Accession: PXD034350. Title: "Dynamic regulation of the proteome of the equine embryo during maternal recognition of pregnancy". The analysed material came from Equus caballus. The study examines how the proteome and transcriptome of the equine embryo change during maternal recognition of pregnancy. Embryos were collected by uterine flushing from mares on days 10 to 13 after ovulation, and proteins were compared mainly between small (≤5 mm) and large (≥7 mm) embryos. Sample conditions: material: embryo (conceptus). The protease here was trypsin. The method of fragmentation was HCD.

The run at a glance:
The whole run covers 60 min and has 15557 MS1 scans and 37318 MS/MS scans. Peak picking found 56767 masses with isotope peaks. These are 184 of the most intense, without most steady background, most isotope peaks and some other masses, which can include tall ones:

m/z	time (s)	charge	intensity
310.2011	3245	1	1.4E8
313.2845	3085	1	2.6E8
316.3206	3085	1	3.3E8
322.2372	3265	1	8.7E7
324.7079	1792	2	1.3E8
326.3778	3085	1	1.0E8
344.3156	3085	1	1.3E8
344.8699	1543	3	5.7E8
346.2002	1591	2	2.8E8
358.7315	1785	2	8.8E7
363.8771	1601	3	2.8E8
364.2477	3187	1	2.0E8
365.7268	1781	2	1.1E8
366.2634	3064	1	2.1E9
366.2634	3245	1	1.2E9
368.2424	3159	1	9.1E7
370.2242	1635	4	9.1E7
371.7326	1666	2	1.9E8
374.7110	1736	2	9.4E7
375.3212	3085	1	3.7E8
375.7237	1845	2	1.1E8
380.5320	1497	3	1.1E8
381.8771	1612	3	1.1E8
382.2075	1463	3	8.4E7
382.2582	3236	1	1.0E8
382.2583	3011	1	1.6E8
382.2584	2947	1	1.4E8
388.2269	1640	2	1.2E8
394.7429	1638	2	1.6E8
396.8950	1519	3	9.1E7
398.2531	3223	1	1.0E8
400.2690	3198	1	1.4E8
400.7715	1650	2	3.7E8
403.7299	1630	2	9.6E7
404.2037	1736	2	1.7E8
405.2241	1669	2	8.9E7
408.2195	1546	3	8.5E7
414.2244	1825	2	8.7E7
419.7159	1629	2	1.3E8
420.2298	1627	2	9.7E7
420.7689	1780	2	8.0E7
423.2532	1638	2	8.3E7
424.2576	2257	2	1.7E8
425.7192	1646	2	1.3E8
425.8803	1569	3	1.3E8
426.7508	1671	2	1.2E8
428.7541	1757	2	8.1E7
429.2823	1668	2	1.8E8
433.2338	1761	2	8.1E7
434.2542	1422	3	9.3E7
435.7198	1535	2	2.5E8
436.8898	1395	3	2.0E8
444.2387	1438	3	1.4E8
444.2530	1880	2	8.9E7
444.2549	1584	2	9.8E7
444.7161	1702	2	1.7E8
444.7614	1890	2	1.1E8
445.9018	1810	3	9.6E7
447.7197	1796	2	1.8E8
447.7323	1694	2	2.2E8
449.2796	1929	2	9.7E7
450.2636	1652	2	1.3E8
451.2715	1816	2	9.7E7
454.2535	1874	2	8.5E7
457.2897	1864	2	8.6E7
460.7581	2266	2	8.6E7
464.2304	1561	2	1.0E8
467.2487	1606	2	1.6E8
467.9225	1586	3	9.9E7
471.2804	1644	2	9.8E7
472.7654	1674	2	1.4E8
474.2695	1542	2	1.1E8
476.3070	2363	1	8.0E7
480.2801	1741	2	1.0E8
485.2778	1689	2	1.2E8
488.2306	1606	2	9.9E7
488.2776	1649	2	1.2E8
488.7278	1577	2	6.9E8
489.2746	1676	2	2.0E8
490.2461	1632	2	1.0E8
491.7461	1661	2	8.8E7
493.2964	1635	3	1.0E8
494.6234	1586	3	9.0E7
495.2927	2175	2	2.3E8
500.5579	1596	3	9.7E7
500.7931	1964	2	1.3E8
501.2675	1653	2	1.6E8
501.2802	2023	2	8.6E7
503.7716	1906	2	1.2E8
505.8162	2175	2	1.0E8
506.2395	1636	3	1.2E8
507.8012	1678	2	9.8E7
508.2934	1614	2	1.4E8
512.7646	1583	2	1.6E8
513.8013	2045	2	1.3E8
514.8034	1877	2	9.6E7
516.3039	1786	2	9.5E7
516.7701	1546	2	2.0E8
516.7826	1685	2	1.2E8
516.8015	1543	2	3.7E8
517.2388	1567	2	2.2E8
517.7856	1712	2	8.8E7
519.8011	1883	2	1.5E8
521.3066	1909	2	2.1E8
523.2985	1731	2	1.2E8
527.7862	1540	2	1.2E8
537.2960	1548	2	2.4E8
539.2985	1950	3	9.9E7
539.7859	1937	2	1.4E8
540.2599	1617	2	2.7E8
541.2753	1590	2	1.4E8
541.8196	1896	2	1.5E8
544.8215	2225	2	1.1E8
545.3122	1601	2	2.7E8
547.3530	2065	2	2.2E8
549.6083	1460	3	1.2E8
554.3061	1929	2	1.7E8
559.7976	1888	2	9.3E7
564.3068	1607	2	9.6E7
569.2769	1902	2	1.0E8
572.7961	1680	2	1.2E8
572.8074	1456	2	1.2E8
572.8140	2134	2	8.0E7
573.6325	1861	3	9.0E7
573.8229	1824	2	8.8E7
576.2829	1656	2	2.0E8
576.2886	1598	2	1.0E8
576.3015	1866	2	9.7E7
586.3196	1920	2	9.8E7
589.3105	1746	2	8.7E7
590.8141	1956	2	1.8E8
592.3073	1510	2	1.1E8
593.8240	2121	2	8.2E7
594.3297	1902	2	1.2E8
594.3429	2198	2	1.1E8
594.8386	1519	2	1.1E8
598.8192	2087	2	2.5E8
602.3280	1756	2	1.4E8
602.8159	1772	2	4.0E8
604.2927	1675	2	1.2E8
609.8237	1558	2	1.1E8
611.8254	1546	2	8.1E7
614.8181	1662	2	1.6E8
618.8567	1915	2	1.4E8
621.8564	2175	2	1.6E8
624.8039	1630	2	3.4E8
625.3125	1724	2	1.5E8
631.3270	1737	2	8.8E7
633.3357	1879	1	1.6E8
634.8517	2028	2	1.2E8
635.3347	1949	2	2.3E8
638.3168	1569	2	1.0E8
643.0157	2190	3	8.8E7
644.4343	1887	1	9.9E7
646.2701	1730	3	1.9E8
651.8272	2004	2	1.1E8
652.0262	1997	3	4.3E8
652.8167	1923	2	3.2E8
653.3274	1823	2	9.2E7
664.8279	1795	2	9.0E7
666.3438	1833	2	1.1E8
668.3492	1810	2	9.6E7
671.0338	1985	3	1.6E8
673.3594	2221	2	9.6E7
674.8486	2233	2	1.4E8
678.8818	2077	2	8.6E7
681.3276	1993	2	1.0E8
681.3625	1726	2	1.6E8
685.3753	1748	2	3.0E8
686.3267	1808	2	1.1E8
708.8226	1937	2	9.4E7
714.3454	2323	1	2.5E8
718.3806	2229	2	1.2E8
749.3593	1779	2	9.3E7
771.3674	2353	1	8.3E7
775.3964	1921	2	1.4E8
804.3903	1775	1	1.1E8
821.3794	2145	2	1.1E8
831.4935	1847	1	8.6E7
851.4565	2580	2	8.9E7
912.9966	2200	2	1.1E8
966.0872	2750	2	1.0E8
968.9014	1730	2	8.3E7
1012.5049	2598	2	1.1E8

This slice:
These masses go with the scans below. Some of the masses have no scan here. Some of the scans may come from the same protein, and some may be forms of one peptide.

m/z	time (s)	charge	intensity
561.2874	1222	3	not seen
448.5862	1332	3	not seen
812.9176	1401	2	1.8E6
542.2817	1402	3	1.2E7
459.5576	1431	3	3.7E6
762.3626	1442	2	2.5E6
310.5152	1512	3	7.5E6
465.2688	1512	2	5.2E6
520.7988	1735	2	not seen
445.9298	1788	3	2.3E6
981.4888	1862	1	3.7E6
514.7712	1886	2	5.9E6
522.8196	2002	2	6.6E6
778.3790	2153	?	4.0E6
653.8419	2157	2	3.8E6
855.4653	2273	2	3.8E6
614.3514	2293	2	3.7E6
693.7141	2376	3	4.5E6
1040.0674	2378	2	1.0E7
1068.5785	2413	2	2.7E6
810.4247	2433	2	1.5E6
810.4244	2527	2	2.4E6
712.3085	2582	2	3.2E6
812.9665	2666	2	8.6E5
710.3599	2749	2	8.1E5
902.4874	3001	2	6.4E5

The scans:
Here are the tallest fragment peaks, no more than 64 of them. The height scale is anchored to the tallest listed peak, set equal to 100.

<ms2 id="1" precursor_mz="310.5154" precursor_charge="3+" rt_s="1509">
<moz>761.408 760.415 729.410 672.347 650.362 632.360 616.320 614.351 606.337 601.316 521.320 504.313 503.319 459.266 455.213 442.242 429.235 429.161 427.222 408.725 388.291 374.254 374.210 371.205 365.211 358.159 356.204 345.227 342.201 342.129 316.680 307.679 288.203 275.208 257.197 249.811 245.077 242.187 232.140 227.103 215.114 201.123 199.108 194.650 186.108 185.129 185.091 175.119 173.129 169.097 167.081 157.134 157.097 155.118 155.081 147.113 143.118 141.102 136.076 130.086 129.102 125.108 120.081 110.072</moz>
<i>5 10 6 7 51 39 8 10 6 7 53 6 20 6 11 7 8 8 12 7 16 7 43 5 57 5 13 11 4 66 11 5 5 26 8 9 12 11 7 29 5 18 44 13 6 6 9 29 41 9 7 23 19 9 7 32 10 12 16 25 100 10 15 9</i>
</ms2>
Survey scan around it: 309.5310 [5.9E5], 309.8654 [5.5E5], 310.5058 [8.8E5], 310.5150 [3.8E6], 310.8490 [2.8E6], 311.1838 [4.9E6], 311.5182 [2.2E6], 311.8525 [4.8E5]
Best match: LSPEDIKK
Match probability: 0.99
Protein: ATP-citrate synthase (ACLY, A0A3Q2HPV4)
Fragment ions: y1-18 (129.102), y1-17 (130.086), y1 (147.113), a2 (173.129), y3^2 (194.650), b2 (201.123), y2-18 (257.197), y2 (275.208), y5-18^2 (307.679), y5^2 (316.680), internal PED (342.129), y6-18^2 (356.204), internal EDI (358.159), y6^2 (365.211), y3 (388.291), y7^2 (408.725), b4 (427.222), internal SPED (429.161), internal PEDI (455.213), y4 (503.319), y5-18 (614.351), y5 (632.360), y6 (729.410)

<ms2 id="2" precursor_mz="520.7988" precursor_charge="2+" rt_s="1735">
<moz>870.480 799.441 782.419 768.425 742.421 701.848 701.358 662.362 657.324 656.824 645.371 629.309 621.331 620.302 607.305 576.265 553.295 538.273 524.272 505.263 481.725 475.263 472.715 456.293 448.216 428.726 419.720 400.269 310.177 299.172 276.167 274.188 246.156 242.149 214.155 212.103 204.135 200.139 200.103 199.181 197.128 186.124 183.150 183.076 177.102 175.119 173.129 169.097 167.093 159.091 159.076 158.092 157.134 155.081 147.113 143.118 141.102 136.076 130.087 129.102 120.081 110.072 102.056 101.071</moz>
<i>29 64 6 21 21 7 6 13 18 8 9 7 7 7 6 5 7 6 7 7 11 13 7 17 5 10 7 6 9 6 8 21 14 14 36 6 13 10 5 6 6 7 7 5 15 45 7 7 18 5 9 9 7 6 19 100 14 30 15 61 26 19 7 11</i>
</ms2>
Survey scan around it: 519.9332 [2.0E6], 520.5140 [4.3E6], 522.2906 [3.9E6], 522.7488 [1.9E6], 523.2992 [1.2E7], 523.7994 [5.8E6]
Best match: [+57.0215]-IAGPGLGSGVR
Match probability: 0.80
Protein: Filamin B (FLNB, A0A5F5PVA4), if the peptide is right
Fragment ions: a1 (143.118), y1-17 (158.092), y1 (175.119), internal GPG (212.103), a2 (214.155), b2 (242.149), y2 (274.188), b3 (299.172), y5 (475.263), y7 (645.371), y8 (742.421), y9-17 (782.419), y9 (799.441), y10 (870.480)

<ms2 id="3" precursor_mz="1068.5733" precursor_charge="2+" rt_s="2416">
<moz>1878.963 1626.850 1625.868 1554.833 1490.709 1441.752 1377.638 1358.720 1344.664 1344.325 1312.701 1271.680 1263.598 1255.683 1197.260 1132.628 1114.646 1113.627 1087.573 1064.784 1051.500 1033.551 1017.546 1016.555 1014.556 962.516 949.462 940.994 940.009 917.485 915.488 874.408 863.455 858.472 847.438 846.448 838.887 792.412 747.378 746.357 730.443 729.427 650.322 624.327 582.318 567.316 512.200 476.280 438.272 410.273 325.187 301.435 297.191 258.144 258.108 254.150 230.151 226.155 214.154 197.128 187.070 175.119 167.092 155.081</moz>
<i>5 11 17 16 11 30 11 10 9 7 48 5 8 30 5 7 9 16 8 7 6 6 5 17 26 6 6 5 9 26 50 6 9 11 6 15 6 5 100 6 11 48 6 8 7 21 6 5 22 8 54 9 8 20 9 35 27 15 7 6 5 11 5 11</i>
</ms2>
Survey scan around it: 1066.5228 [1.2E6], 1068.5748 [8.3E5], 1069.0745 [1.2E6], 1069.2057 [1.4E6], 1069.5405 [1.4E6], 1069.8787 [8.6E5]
Best match: [+57.0215]-SLPGVAIEGPAAVAVPGPAYSR
Match probability: 0.60
Protein: Heat shock protein beta-1 (HSPB1, A0A3Q2GTN6), if the peptide is right
Fragment ions: internal PG (155.081), y1 (175.119), internal EG (187.070), internal VP (197.128), a2 (230.151), internal PGV (254.150), b2 (258.144), internal PGVA (325.187), internal PGVAI (438.272), internal PGVAIE (567.316), b6 (582.318), y6 (650.322), y7 (747.378), y8 (846.448), b9-18 (863.455), y9 (917.485), y20^2 (940.009), y10 (1016.555), y13 (1255.683), y14 (1312.701), y15 (1441.752), y16 (1554.833), y17 (1625.868)

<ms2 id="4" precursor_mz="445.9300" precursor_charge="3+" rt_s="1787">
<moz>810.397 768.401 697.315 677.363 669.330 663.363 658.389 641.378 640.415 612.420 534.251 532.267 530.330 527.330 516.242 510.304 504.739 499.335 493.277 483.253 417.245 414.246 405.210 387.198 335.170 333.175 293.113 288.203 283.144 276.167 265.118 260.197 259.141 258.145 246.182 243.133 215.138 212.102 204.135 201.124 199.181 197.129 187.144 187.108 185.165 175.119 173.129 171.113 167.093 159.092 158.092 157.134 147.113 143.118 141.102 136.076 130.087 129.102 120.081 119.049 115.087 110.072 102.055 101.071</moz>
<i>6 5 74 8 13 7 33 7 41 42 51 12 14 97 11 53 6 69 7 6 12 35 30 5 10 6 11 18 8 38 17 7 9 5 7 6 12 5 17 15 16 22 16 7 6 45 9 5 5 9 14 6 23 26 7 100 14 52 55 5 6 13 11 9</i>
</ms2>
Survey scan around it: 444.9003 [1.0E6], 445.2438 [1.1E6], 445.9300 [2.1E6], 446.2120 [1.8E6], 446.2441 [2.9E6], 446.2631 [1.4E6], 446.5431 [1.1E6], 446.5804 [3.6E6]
Best match: GLKPNPAQLELR
Match probability: 0.99
Protein: Pyridoxal kinase (PDXK, A0A9L0T5A6)
Fragment ions: imm. Q (101.071), imm. E (102.055), b3-18^2 (141.102), a2 (143.118), y1-17 (158.092), b2 (171.113), y1 (175.119), y2 (288.203), y3 (417.245), b5-17 (493.277), b5 (510.304), y4 (530.330), y5 (658.389)
Likely also present: RISGLIYEETR (3+), giving y2 (276.167), y3 (405.210), b4 (414.246), b5 (527.330), y4 (534.251), b6 (640.415), y5 (697.315), y6 (810.397)

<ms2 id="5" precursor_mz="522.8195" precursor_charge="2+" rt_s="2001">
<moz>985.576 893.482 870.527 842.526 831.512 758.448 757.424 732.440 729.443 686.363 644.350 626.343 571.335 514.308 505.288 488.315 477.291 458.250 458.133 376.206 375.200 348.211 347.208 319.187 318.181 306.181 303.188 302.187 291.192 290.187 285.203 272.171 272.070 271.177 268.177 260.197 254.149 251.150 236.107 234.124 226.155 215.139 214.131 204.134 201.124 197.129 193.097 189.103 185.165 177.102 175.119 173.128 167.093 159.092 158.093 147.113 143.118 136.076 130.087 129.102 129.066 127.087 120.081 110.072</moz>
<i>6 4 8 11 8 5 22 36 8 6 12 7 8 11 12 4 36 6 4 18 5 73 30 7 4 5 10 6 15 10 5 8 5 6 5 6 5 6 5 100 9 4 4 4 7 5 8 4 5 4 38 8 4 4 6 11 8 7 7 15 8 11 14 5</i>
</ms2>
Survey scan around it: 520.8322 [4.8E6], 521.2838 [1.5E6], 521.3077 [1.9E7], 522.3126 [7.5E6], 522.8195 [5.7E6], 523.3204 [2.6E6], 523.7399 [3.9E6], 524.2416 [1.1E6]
Best match: [+57.0215]-RVPFSLLR
Match probability: 0.85
Protein: Heat shock protein beta-1 (HSPB1, A0A3Q2GTN6)
Fragment ions: imm. F (120.081), y1-17 (158.093), y1 (175.119), b1 (214.131), y2-17 (271.177), a2 (285.203), y4 (488.315), precursor-17^2 (514.308), b5-18 (626.343), b5 (644.350), a6 (729.443), y6 (732.440), b6 (757.424), y7 (831.512), a7 (842.526), b7 (870.527)

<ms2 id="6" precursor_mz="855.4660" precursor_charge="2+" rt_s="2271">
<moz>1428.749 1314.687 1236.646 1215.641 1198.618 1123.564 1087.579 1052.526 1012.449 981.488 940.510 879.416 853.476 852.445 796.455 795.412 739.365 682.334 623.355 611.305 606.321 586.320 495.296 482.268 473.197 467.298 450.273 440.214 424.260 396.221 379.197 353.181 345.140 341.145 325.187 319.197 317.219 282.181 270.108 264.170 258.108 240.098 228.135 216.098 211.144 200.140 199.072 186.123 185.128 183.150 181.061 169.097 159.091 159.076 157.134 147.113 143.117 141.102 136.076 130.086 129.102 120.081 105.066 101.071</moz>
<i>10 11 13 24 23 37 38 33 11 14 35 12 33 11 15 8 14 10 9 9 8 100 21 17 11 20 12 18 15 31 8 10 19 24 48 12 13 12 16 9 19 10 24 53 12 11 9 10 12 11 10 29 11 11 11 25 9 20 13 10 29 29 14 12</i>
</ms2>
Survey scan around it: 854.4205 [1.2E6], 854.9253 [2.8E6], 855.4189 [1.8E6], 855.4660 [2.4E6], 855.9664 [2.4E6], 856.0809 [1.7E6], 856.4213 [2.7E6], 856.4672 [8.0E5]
Best match: APLNVQFSGPLPGDAVK
Match probability: 0.99
Protein: Filamin B (FLNB, A0A5F5PVA4)
Fragment ions: imm. Q (101.071), imm. F (120.081), y1-18 (129.102), y1-17 (130.086), a2 (141.102), y1 (147.113), b2 (169.097), internal PL-28 (183.150), internal LN-28 (200.140), internal PL (211.144), internal LN (228.135), b3-18 (264.170), internal PGD (270.108), b3 (282.181), y3 (317.219), internal PLN (325.187), internal PGDA (341.145), b4-17 (379.197), b4 (396.221), internal PGDAV (440.214), a5 (467.298), b5 (495.296), y6 (586.320), b6-17 (606.321), b6 (623.355), y8 (796.455), y9 (853.476), y10 (940.510), y11 (1087.579), y12-17 (1198.618), y12 (1215.641), y14 (1428.749)

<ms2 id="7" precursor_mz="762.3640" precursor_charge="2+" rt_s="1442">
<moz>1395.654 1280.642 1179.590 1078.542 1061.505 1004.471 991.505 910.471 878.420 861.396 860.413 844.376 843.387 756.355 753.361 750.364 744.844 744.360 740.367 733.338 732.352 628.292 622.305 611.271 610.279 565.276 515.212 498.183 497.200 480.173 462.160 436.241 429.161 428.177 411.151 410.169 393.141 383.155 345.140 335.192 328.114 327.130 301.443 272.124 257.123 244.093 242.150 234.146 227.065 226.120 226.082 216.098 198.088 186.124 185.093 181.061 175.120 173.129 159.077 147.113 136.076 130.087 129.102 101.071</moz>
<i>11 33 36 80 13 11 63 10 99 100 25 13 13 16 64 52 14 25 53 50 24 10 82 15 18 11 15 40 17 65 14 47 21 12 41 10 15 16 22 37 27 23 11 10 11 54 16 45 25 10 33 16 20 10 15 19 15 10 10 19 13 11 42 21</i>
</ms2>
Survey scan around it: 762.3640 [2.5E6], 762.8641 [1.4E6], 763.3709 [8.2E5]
Best match: QDTTSIQQGETTSK
Match probability: 0.99
Protein: Solute carrier family 35 member A1 (SLC35A1, F7CRX2)
Fragment ions: a1 (101.071), y1-18 (129.102), y1-17 (130.087), y1 (147.113), a2 (216.098), b2-18 (226.082), b2-17 (227.065), y2 (234.146), internal IQ (242.150), b2 (244.093), internal QQ (257.123), b3-18 (327.130), b3-17 (328.114), y3 (335.192), b3 (345.140), b4-18 (428.177), b4-17 (429.161), y4 (436.241), b5-18 (515.212), y5 (565.276), y6 (622.305), b6-18 (628.292), y7-18 (732.352), y7-17 (733.338), y7 (750.364), precursor-18^2 (753.361), b7-18 (756.355), y8-18 (860.413), y8-17 (861.396), y8 (878.420), y9 (991.505), y10-17 (1061.505), y10 (1078.542), y11 (1179.590), y12 (1280.642), y13 (1395.654)

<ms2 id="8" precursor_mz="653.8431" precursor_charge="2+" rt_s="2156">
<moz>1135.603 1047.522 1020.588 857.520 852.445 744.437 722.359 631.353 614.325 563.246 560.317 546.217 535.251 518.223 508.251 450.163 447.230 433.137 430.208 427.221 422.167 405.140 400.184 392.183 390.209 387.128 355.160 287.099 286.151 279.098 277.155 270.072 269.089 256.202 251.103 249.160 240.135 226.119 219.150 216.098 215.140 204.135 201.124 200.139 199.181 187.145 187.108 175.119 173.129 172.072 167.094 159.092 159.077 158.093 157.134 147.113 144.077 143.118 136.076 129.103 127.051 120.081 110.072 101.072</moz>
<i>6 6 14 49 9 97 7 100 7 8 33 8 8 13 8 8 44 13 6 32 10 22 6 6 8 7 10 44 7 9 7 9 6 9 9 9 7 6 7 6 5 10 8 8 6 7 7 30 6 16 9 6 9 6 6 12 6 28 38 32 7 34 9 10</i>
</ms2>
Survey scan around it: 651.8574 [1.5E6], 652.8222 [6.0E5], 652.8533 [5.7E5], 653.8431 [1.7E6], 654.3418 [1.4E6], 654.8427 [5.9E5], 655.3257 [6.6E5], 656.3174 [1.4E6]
Best match: GNDYLIALGSQR
Match probability: 0.99
Protein: Pyridoxal kinase (PDXK, A0A9L0T5A6)
Fragment ions: imm. Q (101.072), imm. Y (136.076), a2 (144.077), y1-17 (158.093), b2 (172.072), y1 (175.119), internal SQ (216.098), internal YL-28 (249.160), internal DY-28 (251.103), b3-18 (269.089), b3-17 (270.072), internal YL (277.155), internal DY (279.098), y2-17 (286.151), b3 (287.099), y3 (390.209), internal DYL (392.183), a4 (422.167), y4-17 (430.208), b4-17 (433.137), y4 (447.230), b4 (450.163), a5 (535.251), b5-17 (546.217), y5 (560.317), b5 (563.246), y6-17 (614.325), y6 (631.353), y7 (744.437), y8 (857.520), y9 (1020.588), y10 (1135.603)

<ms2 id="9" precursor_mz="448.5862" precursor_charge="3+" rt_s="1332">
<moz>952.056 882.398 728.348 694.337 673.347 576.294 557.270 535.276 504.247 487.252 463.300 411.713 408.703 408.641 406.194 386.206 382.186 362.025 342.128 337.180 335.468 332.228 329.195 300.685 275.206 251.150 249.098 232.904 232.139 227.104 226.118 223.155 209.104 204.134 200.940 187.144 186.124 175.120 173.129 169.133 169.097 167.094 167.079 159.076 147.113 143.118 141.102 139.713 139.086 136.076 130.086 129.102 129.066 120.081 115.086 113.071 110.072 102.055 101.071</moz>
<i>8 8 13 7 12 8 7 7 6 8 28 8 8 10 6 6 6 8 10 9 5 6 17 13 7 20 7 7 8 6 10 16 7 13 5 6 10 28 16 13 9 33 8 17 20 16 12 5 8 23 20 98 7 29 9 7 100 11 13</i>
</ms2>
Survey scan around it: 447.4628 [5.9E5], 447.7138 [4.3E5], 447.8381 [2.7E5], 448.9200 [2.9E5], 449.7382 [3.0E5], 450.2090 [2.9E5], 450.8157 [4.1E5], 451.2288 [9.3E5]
Best match: HLLVHAPED[+57.0215]KK
Match probability: 0.35
Could also be: HLLVHAPE[+57.0215]DKK (prob. 0.30); HLLVHAPEDK[+57.0215]K (prob. 0.05)
Protein: ATP-citrate synthase (ACLY, A0A3Q2HPV4), if the peptide is right
Fragment ions for the first candidate: imm. E (102.055), imm. H (110.072), y1-18 (129.102), y1-17 (130.086), y1 (147.113), a2 (223.155), b2 (251.150), y2 (275.206), b5^2 (300.685), y5^2 (337.180), b4 (463.300), b9^2 (535.276), y4 (576.294), y5 (673.347)

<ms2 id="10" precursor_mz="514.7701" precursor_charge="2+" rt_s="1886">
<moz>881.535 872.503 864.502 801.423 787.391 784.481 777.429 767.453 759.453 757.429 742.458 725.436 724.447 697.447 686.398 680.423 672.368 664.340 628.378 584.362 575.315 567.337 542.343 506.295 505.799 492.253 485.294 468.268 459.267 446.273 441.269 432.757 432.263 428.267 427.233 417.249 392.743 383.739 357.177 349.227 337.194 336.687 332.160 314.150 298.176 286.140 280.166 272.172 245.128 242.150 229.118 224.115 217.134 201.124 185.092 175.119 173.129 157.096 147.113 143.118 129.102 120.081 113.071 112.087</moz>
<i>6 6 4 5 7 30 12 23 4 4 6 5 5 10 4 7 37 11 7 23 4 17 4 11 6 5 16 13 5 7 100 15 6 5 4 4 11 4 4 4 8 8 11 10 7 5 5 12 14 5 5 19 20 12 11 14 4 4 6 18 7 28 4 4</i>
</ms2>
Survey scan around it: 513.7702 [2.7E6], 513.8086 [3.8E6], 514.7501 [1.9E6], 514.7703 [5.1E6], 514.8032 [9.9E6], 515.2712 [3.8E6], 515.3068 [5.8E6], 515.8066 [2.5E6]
Best match: AGLDPEALSR
Match probability: 0.90
Protein: Regucalcin (RGN, A0A9L0TQU8)
Fragment ions: imm. R-17 (112.087), y1 (175.119), b3 (242.150), y6^2 (336.687), b4 (357.177), y4-18 (428.267), y4 (446.273), y5 (575.315), y6 (672.368), y7 (787.391)

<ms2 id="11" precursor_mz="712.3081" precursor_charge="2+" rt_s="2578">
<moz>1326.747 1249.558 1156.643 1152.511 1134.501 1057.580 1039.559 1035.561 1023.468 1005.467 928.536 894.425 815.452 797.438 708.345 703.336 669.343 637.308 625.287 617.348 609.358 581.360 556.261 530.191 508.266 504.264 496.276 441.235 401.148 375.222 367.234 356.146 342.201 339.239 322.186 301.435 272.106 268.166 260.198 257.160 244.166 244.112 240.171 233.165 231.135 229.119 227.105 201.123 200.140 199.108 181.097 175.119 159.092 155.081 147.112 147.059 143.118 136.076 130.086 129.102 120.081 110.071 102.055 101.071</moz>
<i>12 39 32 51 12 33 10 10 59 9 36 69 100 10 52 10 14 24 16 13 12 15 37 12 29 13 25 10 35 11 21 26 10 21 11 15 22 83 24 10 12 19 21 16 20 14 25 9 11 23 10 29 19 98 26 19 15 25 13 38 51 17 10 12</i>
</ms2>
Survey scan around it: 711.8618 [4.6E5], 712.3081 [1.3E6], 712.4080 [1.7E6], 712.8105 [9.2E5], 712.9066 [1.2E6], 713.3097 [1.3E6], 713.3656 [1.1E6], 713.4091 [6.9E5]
Best match: [+43.0058]-MPEEWAEWFR
Match probability: 0.85
Protein: Heat shock protein beta-1 (HSPB1, A0A3Q2GTN6)
Fragment ions: imm. E (102.055), imm. F (120.081), a1 (147.059), imm. W (159.092), y1 (175.119), a2 (244.112), b2 (272.106), y2 (322.186), internal PEE (356.146), b3 (401.148), y3 (508.266), b4 (530.191), y9^2 (625.287), y4 (637.308), y5 (708.345), y6 (894.425), y7 (1023.468), y8-18 (1134.501), y8 (1152.511), y9 (1249.558)

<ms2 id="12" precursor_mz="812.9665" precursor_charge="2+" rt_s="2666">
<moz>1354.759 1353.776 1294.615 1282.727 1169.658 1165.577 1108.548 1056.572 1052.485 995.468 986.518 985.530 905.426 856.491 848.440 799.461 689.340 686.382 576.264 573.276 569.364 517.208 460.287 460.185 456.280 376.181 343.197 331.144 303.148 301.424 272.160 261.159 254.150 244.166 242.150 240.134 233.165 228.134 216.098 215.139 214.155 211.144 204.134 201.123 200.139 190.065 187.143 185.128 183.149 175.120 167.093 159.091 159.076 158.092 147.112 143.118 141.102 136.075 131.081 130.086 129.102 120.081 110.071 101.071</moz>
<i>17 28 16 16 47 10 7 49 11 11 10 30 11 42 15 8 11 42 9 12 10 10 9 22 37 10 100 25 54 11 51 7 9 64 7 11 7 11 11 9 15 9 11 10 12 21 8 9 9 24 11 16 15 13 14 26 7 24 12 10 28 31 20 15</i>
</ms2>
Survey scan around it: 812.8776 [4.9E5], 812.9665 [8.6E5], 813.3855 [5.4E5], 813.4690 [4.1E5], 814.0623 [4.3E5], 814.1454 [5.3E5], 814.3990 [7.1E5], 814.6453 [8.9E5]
Best match: [+57.0215]-TIAIIAEGIPEALTR
Match probability: 0.90
Protein: ATP-citrate synthase (ACLY, A0A3Q2HPV4)
Fragment ions: a1 (131.081), y1-17 (158.092), b1 (159.076), y1 (175.120), internal IP-28 (183.149), internal IA (185.128), internal LT-28 (187.143), internal IP (211.144), internal LT (215.139), a2 (244.166), b2-18 (254.150), b2 (272.160), b3 (343.197), b4 (456.280), y4 (460.287), b5 (569.364), y6 (686.382), y7 (799.461), y8 (856.491), y9 (985.530), y10 (1056.572), y11 (1169.658), y12 (1282.727), y13 (1353.776)

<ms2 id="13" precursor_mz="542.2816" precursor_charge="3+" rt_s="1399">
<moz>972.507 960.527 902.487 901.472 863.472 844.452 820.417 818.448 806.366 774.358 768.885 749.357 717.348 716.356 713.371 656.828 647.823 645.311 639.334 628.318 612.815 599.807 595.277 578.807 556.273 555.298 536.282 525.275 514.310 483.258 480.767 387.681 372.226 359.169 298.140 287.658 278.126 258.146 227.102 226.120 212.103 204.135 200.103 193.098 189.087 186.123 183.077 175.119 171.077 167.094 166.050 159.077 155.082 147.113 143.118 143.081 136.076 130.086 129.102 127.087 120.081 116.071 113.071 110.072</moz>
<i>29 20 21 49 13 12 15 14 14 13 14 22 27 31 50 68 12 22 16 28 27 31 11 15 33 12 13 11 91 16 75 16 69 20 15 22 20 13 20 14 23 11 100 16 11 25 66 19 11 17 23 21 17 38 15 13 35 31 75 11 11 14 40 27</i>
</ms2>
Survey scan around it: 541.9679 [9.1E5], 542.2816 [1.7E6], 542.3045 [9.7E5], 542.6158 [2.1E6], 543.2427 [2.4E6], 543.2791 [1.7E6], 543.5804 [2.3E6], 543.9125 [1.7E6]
Best match: AQLGGPEAGKSEQPGAK
Match probability: 0.99
Protein: Heat shock protein beta-1 (HSPB1, A0A3Q2GTN6)
Fragment ions: y1-18 (129.102), y1-17 (130.086), y1 (147.113), b2-17 (183.077), b2 (200.103), internal GGP (212.103), internal PGA (226.120), y3-17 (258.146), internal PEA (298.140), y4 (372.226), y5-17 (483.258), precursor-18^3 (536.282), y12^2 (599.807), y13^2 (628.318), y14-18^2 (647.823), y14^2 (656.828), y15^2 (713.371), y7 (716.356), y16-17^2 (768.885), y8 (844.452), y9 (901.472), y10 (972.507)

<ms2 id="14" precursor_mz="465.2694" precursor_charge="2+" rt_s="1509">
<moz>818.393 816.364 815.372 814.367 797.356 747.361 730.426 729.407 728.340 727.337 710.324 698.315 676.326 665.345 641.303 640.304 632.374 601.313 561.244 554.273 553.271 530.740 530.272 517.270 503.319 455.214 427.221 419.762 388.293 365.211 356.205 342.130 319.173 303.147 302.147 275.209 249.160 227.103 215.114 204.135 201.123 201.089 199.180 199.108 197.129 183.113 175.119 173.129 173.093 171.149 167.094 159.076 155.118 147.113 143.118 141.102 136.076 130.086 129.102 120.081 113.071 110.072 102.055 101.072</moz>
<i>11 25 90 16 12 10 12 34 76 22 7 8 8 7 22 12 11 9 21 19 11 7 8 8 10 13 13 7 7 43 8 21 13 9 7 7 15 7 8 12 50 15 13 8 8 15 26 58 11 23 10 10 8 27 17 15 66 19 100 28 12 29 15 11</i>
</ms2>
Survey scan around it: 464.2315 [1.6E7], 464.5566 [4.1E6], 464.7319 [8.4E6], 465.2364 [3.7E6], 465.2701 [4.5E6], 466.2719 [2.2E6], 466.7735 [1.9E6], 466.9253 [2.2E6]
Same neutral mass as scan 1, at another charge and at about the same time. The peaks in common include scan 1's b2, b4, y1, y2, y3, y4, y6 and y6^2.
Best match: LSPEDIKK
Match probability: 0.99
Protein: ATP-citrate synthase (ACLY, A0A3Q2HPV4)
Fragment ions: imm. E (102.055), y1-18 (129.102), y1-17 (130.086), y1 (147.113), a2 (173.129), b2-18 (183.113), b2 (201.123), y2 (275.209), internal PED (342.130), y6-18^2 (356.205), y6^2 (365.211), y3 (388.293), b4 (427.221), internal PEDI (455.214), y4 (503.319), y6 (729.407)

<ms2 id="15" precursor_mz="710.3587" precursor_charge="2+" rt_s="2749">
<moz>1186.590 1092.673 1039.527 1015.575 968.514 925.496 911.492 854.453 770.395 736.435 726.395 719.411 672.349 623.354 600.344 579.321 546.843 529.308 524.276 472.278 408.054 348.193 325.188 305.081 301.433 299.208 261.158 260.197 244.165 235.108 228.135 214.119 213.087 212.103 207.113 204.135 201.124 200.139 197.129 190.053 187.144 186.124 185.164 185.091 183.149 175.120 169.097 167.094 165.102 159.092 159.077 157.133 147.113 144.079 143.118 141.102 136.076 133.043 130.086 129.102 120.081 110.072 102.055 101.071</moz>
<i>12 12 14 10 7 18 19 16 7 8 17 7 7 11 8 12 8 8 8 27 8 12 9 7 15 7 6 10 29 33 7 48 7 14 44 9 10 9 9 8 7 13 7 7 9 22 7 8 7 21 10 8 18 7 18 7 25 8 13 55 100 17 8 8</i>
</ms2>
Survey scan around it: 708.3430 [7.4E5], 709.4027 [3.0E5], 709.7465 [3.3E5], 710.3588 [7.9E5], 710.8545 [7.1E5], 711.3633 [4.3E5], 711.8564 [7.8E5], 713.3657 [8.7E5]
Best match: SFLALDWDPDLK
Match probability: 0.55
Protein: Ubiquitin carboxyl-terminal hydrolase (USP15, F6T5N4), if the peptide is right
Fragment ions: imm. F (120.081), y1-18 (129.102), y1-17 (130.086), y1 (147.113), imm. W (159.092), a2 (207.113), b2 (235.108), y2 (260.197), b3 (348.193), y4 (472.278)

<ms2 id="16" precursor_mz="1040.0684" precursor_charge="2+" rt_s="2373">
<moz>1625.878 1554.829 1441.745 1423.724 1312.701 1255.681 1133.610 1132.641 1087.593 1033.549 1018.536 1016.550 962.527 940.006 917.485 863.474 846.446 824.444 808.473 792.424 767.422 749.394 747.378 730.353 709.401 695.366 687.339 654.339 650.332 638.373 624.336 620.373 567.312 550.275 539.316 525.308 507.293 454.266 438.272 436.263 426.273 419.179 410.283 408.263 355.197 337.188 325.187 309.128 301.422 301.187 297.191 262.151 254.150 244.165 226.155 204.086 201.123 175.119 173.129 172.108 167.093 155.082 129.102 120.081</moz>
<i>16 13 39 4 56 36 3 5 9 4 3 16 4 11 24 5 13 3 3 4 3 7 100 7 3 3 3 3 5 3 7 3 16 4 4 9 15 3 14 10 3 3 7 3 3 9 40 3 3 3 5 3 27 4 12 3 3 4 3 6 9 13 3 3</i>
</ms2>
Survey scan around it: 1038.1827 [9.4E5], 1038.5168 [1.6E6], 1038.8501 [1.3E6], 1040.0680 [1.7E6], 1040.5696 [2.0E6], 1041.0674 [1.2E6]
Best match: SLPGVAIEGPAAVAVPGPAYSR
Match probability: 0.99
Protein: Heat shock protein beta-1 (HSPB1, A0A3Q2GTN6)
Fragment ions: internal PG (155.082), a2 (173.129), y1 (175.119), b2 (201.123), internal PGV (254.150), y2 (262.151), internal PGVA (325.187), b4-18 (337.188), b4 (355.197), a5 (426.273), internal PGVAI (438.272), b5 (454.266), b6-18 (507.293), b6 (525.308), internal PGVAIE (567.312), b7-18 (620.373), y6 (650.332), y7-17 (730.353), y7 (747.378), b9 (824.444), y8 (846.446), y9 (917.485), y20^2 (940.006), y10 (1016.550), y11 (1087.593), y13 (1255.681), y14 (1312.701), y15-18 (1423.724), y15 (1441.745), y16 (1554.829), y17 (1625.878)

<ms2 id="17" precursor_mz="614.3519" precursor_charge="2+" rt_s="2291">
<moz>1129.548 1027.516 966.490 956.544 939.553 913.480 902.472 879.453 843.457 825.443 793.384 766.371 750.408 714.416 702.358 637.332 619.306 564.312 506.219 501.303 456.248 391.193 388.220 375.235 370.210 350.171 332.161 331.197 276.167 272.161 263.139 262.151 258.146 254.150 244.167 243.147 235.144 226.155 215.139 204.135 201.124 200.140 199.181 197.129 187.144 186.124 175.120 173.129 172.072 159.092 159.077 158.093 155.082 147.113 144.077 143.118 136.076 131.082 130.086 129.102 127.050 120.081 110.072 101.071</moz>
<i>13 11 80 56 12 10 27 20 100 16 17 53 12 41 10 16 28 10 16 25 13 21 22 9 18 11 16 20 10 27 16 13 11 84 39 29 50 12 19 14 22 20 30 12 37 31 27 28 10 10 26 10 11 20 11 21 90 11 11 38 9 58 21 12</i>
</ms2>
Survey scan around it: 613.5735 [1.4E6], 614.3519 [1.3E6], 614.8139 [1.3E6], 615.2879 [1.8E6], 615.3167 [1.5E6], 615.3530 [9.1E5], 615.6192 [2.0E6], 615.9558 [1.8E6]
Best match: ASLIENVLGSPK
Match probability: 0.99
Protein: Solute carrier family 35 member A1 (SLC35A1, F7CRX2)
Fragment ions: y1-18 (129.102), y1-17 (130.086), a2 (131.082), y1 (147.113), b2 (159.077), y2-18 (226.155), y2 (244.167), b3-18 (254.150), internal LGS (258.146), b3 (272.161), y3 (331.197), y4-18 (370.210), y4 (388.220), internal IENV (456.248), y5 (501.303), y7 (714.416), y8-18 (825.443), y8 (843.457), y9 (956.544)

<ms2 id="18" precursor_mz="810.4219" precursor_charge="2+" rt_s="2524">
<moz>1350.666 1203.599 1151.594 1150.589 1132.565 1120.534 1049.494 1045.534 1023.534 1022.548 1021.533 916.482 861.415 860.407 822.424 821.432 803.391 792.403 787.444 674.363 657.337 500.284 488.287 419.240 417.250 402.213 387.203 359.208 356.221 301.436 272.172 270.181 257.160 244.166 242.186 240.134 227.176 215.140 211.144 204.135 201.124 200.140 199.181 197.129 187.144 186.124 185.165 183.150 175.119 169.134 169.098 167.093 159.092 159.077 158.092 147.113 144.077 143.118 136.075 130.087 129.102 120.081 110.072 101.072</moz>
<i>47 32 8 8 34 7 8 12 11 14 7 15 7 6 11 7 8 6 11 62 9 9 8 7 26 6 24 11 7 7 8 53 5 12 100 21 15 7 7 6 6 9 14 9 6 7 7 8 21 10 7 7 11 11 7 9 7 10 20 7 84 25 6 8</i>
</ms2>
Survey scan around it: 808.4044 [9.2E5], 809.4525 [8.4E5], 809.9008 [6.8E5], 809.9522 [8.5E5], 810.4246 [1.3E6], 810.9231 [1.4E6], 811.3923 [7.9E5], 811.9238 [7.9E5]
Best match: [+57.0215]-VLFASEEIPASPFR
Match probability: 0.65
Protein: Filamin B (FLNB, A0A5F5PVA4), if the peptide is right
Fragment ions: imm. F (120.081), a1 (129.102), y1-17 (158.092), internal AS (159.077), internal PA (169.098), y1 (175.119), internal IP-28 (183.150), internal IP (211.144), a2 (242.186), b2 (270.181), y3-17 (402.213), b3 (417.250), y3 (419.240), b4 (488.287), y6-17 (657.337), y6 (674.363), y7 (787.444), y8 (916.482), y9 (1045.534), y10 (1132.565), y11 (1203.599), y12 (1350.666)

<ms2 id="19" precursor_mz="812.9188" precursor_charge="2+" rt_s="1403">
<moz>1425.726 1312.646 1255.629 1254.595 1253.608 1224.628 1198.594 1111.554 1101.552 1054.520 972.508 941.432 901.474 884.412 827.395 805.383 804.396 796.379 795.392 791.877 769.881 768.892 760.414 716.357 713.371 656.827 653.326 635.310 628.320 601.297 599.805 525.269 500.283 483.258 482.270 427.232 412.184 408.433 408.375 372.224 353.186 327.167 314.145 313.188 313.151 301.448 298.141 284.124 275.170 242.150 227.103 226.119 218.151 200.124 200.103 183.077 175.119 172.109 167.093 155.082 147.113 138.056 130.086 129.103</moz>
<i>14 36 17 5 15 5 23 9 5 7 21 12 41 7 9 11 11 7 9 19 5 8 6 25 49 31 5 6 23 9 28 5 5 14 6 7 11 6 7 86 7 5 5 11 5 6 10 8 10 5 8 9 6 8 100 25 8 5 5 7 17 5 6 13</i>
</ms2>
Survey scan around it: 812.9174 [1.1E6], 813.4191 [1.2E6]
The same neutral mass as scan 13, at another charge and at about the same time. The peaks in common include scan 13's y4, y7, y9, y10, y12^2, y13^2, y14^2 and y15^2.
Best match: AQLGGPEAGKSEQPGAK
Match probability: 0.99
Protein: Heat shock protein beta-1 (HSPB1, A0A3Q2GTN6)
Fragment ions: y1-18 (129.103), y1-17 (130.086), y1 (147.113), internal GP (155.082), a2 (172.109), b2-17 (183.077), b2 (200.103), y2 (218.151), internal QP (226.119), internal PE (227.103), internal QL (242.150), y3 (275.170), internal GPE (284.124), internal PEA (298.141), b3 (313.188), b4-17 (353.186), y4 (372.224), internal EQPG (412.184), b5 (427.232), y5-17 (483.258), y5 (500.283), y12^2 (599.805), y13^2 (628.320), b7-18 (635.310), b7 (653.326), y14^2 (656.827), y15^2 (713.371), y7 (716.357), y16-17^2 (768.892), precursor-17^2 (804.396), y9 (901.474), y10 (972.508), y11 (1101.552), y12 (1198.594), b13 (1253.608), y13 (1255.629), y14 (1312.646), y15 (1425.726)

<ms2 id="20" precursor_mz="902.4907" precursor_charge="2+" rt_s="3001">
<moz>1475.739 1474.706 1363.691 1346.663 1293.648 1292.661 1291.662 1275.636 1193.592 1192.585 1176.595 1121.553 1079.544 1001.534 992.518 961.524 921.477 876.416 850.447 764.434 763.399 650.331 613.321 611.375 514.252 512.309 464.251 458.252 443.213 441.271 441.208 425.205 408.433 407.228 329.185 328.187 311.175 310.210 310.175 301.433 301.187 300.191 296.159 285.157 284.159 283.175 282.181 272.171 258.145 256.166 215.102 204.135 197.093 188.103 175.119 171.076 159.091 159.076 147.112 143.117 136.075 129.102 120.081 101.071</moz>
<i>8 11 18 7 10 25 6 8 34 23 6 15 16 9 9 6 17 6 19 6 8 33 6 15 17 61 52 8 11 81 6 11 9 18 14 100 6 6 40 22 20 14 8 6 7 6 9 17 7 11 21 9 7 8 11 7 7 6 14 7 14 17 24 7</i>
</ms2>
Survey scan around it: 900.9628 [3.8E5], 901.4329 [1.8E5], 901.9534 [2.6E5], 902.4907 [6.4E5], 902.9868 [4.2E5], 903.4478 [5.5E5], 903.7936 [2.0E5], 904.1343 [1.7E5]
Best match: [+42.0106]-ATLLAVNSAASLWGPYK
Match probability: 0.90
Protein: Nucleoporin 205 (NUP205, A0A3Q2KNY0)
Fragment ions: y1-18 (129.102), imm. Y (136.075), y1 (147.112), internal SA (159.076), imm. W (159.091), b2-18 (197.093), b2 (215.102), internal AVN (285.157), a3 (300.191), y2 (310.175), b3 (328.187), y3 (407.228), b4 (441.271), y4 (464.251), b5 (512.309), b6 (611.375), y5 (650.331), y6 (763.399), y7 (850.447), y8 (921.477), y9 (992.518), y10 (1079.544), y11 (1193.592), y12-17 (1275.636), y12 (1292.661), y13-17 (1346.663), y13 (1363.691)

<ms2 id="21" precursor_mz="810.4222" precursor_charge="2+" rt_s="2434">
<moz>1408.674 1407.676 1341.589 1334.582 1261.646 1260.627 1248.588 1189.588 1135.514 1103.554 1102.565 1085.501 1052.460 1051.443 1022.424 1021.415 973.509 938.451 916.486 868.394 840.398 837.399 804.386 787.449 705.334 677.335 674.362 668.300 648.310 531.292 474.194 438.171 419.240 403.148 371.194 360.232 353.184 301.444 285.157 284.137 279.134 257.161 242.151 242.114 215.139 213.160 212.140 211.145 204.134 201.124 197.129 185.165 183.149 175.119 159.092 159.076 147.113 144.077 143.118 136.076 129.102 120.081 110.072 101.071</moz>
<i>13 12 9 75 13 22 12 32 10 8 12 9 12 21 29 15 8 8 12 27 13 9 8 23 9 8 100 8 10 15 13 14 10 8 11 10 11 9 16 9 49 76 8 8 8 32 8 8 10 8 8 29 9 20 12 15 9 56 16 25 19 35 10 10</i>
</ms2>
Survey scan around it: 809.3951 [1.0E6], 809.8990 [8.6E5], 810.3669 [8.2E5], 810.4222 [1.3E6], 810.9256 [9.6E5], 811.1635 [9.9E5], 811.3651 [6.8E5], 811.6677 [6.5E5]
Best match: VLFASEE[+57.0215]IPASPFR
Match probability: 0.40
Could also be: VLFASE[+57.0215]EIPASPFR (prob. 0.35)
Protein: Filamin B (FLNB, A0A5F5PVA4), if the peptide is right
Fragment ions for the first candidate: imm. F (120.081), y1 (175.119), a2 (185.165), b2 (213.160), internal PASP (353.184), b3 (360.232), internal SEE[+57.0215] (403.148), y3 (419.240), y6 (674.362), y7 (787.449), y8 (973.509), y9 (1102.565), y10 (1189.588), y11 (1260.627), y12 (1407.676), y12 iso1 (1408.674)

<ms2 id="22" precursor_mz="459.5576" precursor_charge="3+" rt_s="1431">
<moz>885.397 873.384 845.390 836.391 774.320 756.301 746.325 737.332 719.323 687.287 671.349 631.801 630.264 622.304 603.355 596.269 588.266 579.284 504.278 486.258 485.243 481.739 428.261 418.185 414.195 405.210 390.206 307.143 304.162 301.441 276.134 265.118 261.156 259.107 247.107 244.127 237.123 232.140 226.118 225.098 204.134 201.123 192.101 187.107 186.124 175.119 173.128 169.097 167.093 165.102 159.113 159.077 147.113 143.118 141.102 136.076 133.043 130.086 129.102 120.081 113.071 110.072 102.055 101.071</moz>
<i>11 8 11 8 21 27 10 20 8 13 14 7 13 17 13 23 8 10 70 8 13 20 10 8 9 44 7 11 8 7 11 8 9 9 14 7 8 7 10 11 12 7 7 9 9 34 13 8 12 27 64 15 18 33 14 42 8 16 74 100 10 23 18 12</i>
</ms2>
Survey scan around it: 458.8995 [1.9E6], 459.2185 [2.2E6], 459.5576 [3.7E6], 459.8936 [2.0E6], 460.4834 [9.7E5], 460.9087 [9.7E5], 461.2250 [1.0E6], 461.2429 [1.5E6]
Best match: [+43.0058]-MRSPDGSVVTER
Match probability: 0.70
Protein: Pyridoxal kinase (PDXK, A0A9L0T5A6), if the peptide is right
Fragment ions: imm. E (102.055), y1 (175.119), y4-17^2 (244.127), y2 (304.162), y3 (405.210), b3 (418.185), y4 (504.278), b5 (630.264), b6 (687.287), a7 (746.325), b7-18 (756.301), b7 (774.320), y8-17 (845.390), b8 (873.384)

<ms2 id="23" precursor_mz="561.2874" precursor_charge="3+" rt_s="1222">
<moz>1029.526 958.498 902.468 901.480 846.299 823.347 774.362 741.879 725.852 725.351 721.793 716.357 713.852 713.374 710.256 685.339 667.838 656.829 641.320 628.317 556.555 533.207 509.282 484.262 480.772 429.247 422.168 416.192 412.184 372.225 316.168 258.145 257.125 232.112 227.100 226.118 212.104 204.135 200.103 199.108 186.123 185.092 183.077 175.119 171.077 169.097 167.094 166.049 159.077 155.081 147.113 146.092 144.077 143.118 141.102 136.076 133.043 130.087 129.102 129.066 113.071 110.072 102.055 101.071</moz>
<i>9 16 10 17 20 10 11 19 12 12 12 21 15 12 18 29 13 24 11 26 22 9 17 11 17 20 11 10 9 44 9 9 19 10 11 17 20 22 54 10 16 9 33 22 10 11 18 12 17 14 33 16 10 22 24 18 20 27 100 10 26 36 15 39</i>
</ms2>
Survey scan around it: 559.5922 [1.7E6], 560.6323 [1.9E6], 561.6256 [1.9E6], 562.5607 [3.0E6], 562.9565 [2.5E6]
Best match: unknown

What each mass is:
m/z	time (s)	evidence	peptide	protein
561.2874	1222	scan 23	not assigned	-
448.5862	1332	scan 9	HLLVHAPED[+57.0215]KK (only a guess)	ACLY, if the peptide is right
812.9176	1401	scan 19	AQLGGPEAGKSEQPGAK	HSPB1
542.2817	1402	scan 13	AQLGGPEAGKSEQPGAK	HSPB1
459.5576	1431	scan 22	[+43.0058]-MRSPDGSVVTER (uncertain)	PDXK, if the peptide is right
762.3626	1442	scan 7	QDTTSIQQGETTSK	SLC35A1
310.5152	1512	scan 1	LSPEDIKK	ACLY
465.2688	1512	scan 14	LSPEDIKK	ACLY
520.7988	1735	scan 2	[+57.0215]-IAGPGLGSGVR (uncertain)	FLNB, if the peptide is right
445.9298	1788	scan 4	GLKPNPAQLELR	PDXK
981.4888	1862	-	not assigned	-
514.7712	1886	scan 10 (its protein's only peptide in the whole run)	AGLDPEALSR	RGN (rests on one peptide)
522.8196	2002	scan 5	[+57.0215]-RVPFSLLR	HSPB1
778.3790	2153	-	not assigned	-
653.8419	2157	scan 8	GNDYLIALGSQR	PDXK
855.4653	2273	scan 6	APLNVQFSGPLPGDAVK	FLNB
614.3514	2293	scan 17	ASLIENVLGSPK	SLC35A1
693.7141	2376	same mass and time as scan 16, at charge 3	SLPGVAIEGPAAVAVPGPAYSR	HSPB1
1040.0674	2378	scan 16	SLPGVAIEGPAAVAVPGPAYSR	HSPB1
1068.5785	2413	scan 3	[+57.0215]-SLPGVAIEGPAAVAVPGPAYSR (uncertain)	HSPB1, if the peptide is right
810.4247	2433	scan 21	VLFASEE[+57.0215]IPASPFR (only a guess)	FLNB, if the peptide is right
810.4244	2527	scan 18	[+57.0215]-VLFASEEIPASPFR (uncertain)	FLNB, if the peptide is right
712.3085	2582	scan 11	[+43.0058]-MPEEWAEWFR	HSPB1
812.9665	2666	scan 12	[+57.0215]-TIAIIAEGIPEALTR	ACLY
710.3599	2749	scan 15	SFLALDWDPDLK (uncertain)	USP15, if the peptide is right
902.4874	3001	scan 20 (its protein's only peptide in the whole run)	[+42.0106]-ATLLAVNSAASLWGPYK	NUP205 (rests on one peptide)

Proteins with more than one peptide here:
- Scans 1, 12 and 14: 2 peptides of ATP-citrate synthase (ACLY, A0A3Q2HPV4). These scans cover residues 160-167 and 593-607 of its 1098 residues. Scan 9 may belong here too.
- Scans 4 and 8: 2 peptides of Pyridoxal kinase (PDXK, A0A9L0T5A6). These scans cover residues 274-285 and 360-371 of its 391 residues. Scan 22 may belong here too.
- Scans 5, 11, 13, 16 and 19: 4 peptides of Heat shock protein beta-1 (HSPB1, A0A3Q2GTN6). These scans cover residues 5-12, 39-48, 58-79 and 173-189 of its 189 residues. Scan 3 may belong here too.
- Scans 7 and 17: 2 peptides of Solute carrier family 35 member A1 (SLC35A1, F7CRX2). These scans cover residues 75-86 and 318-331 of its 336 residues.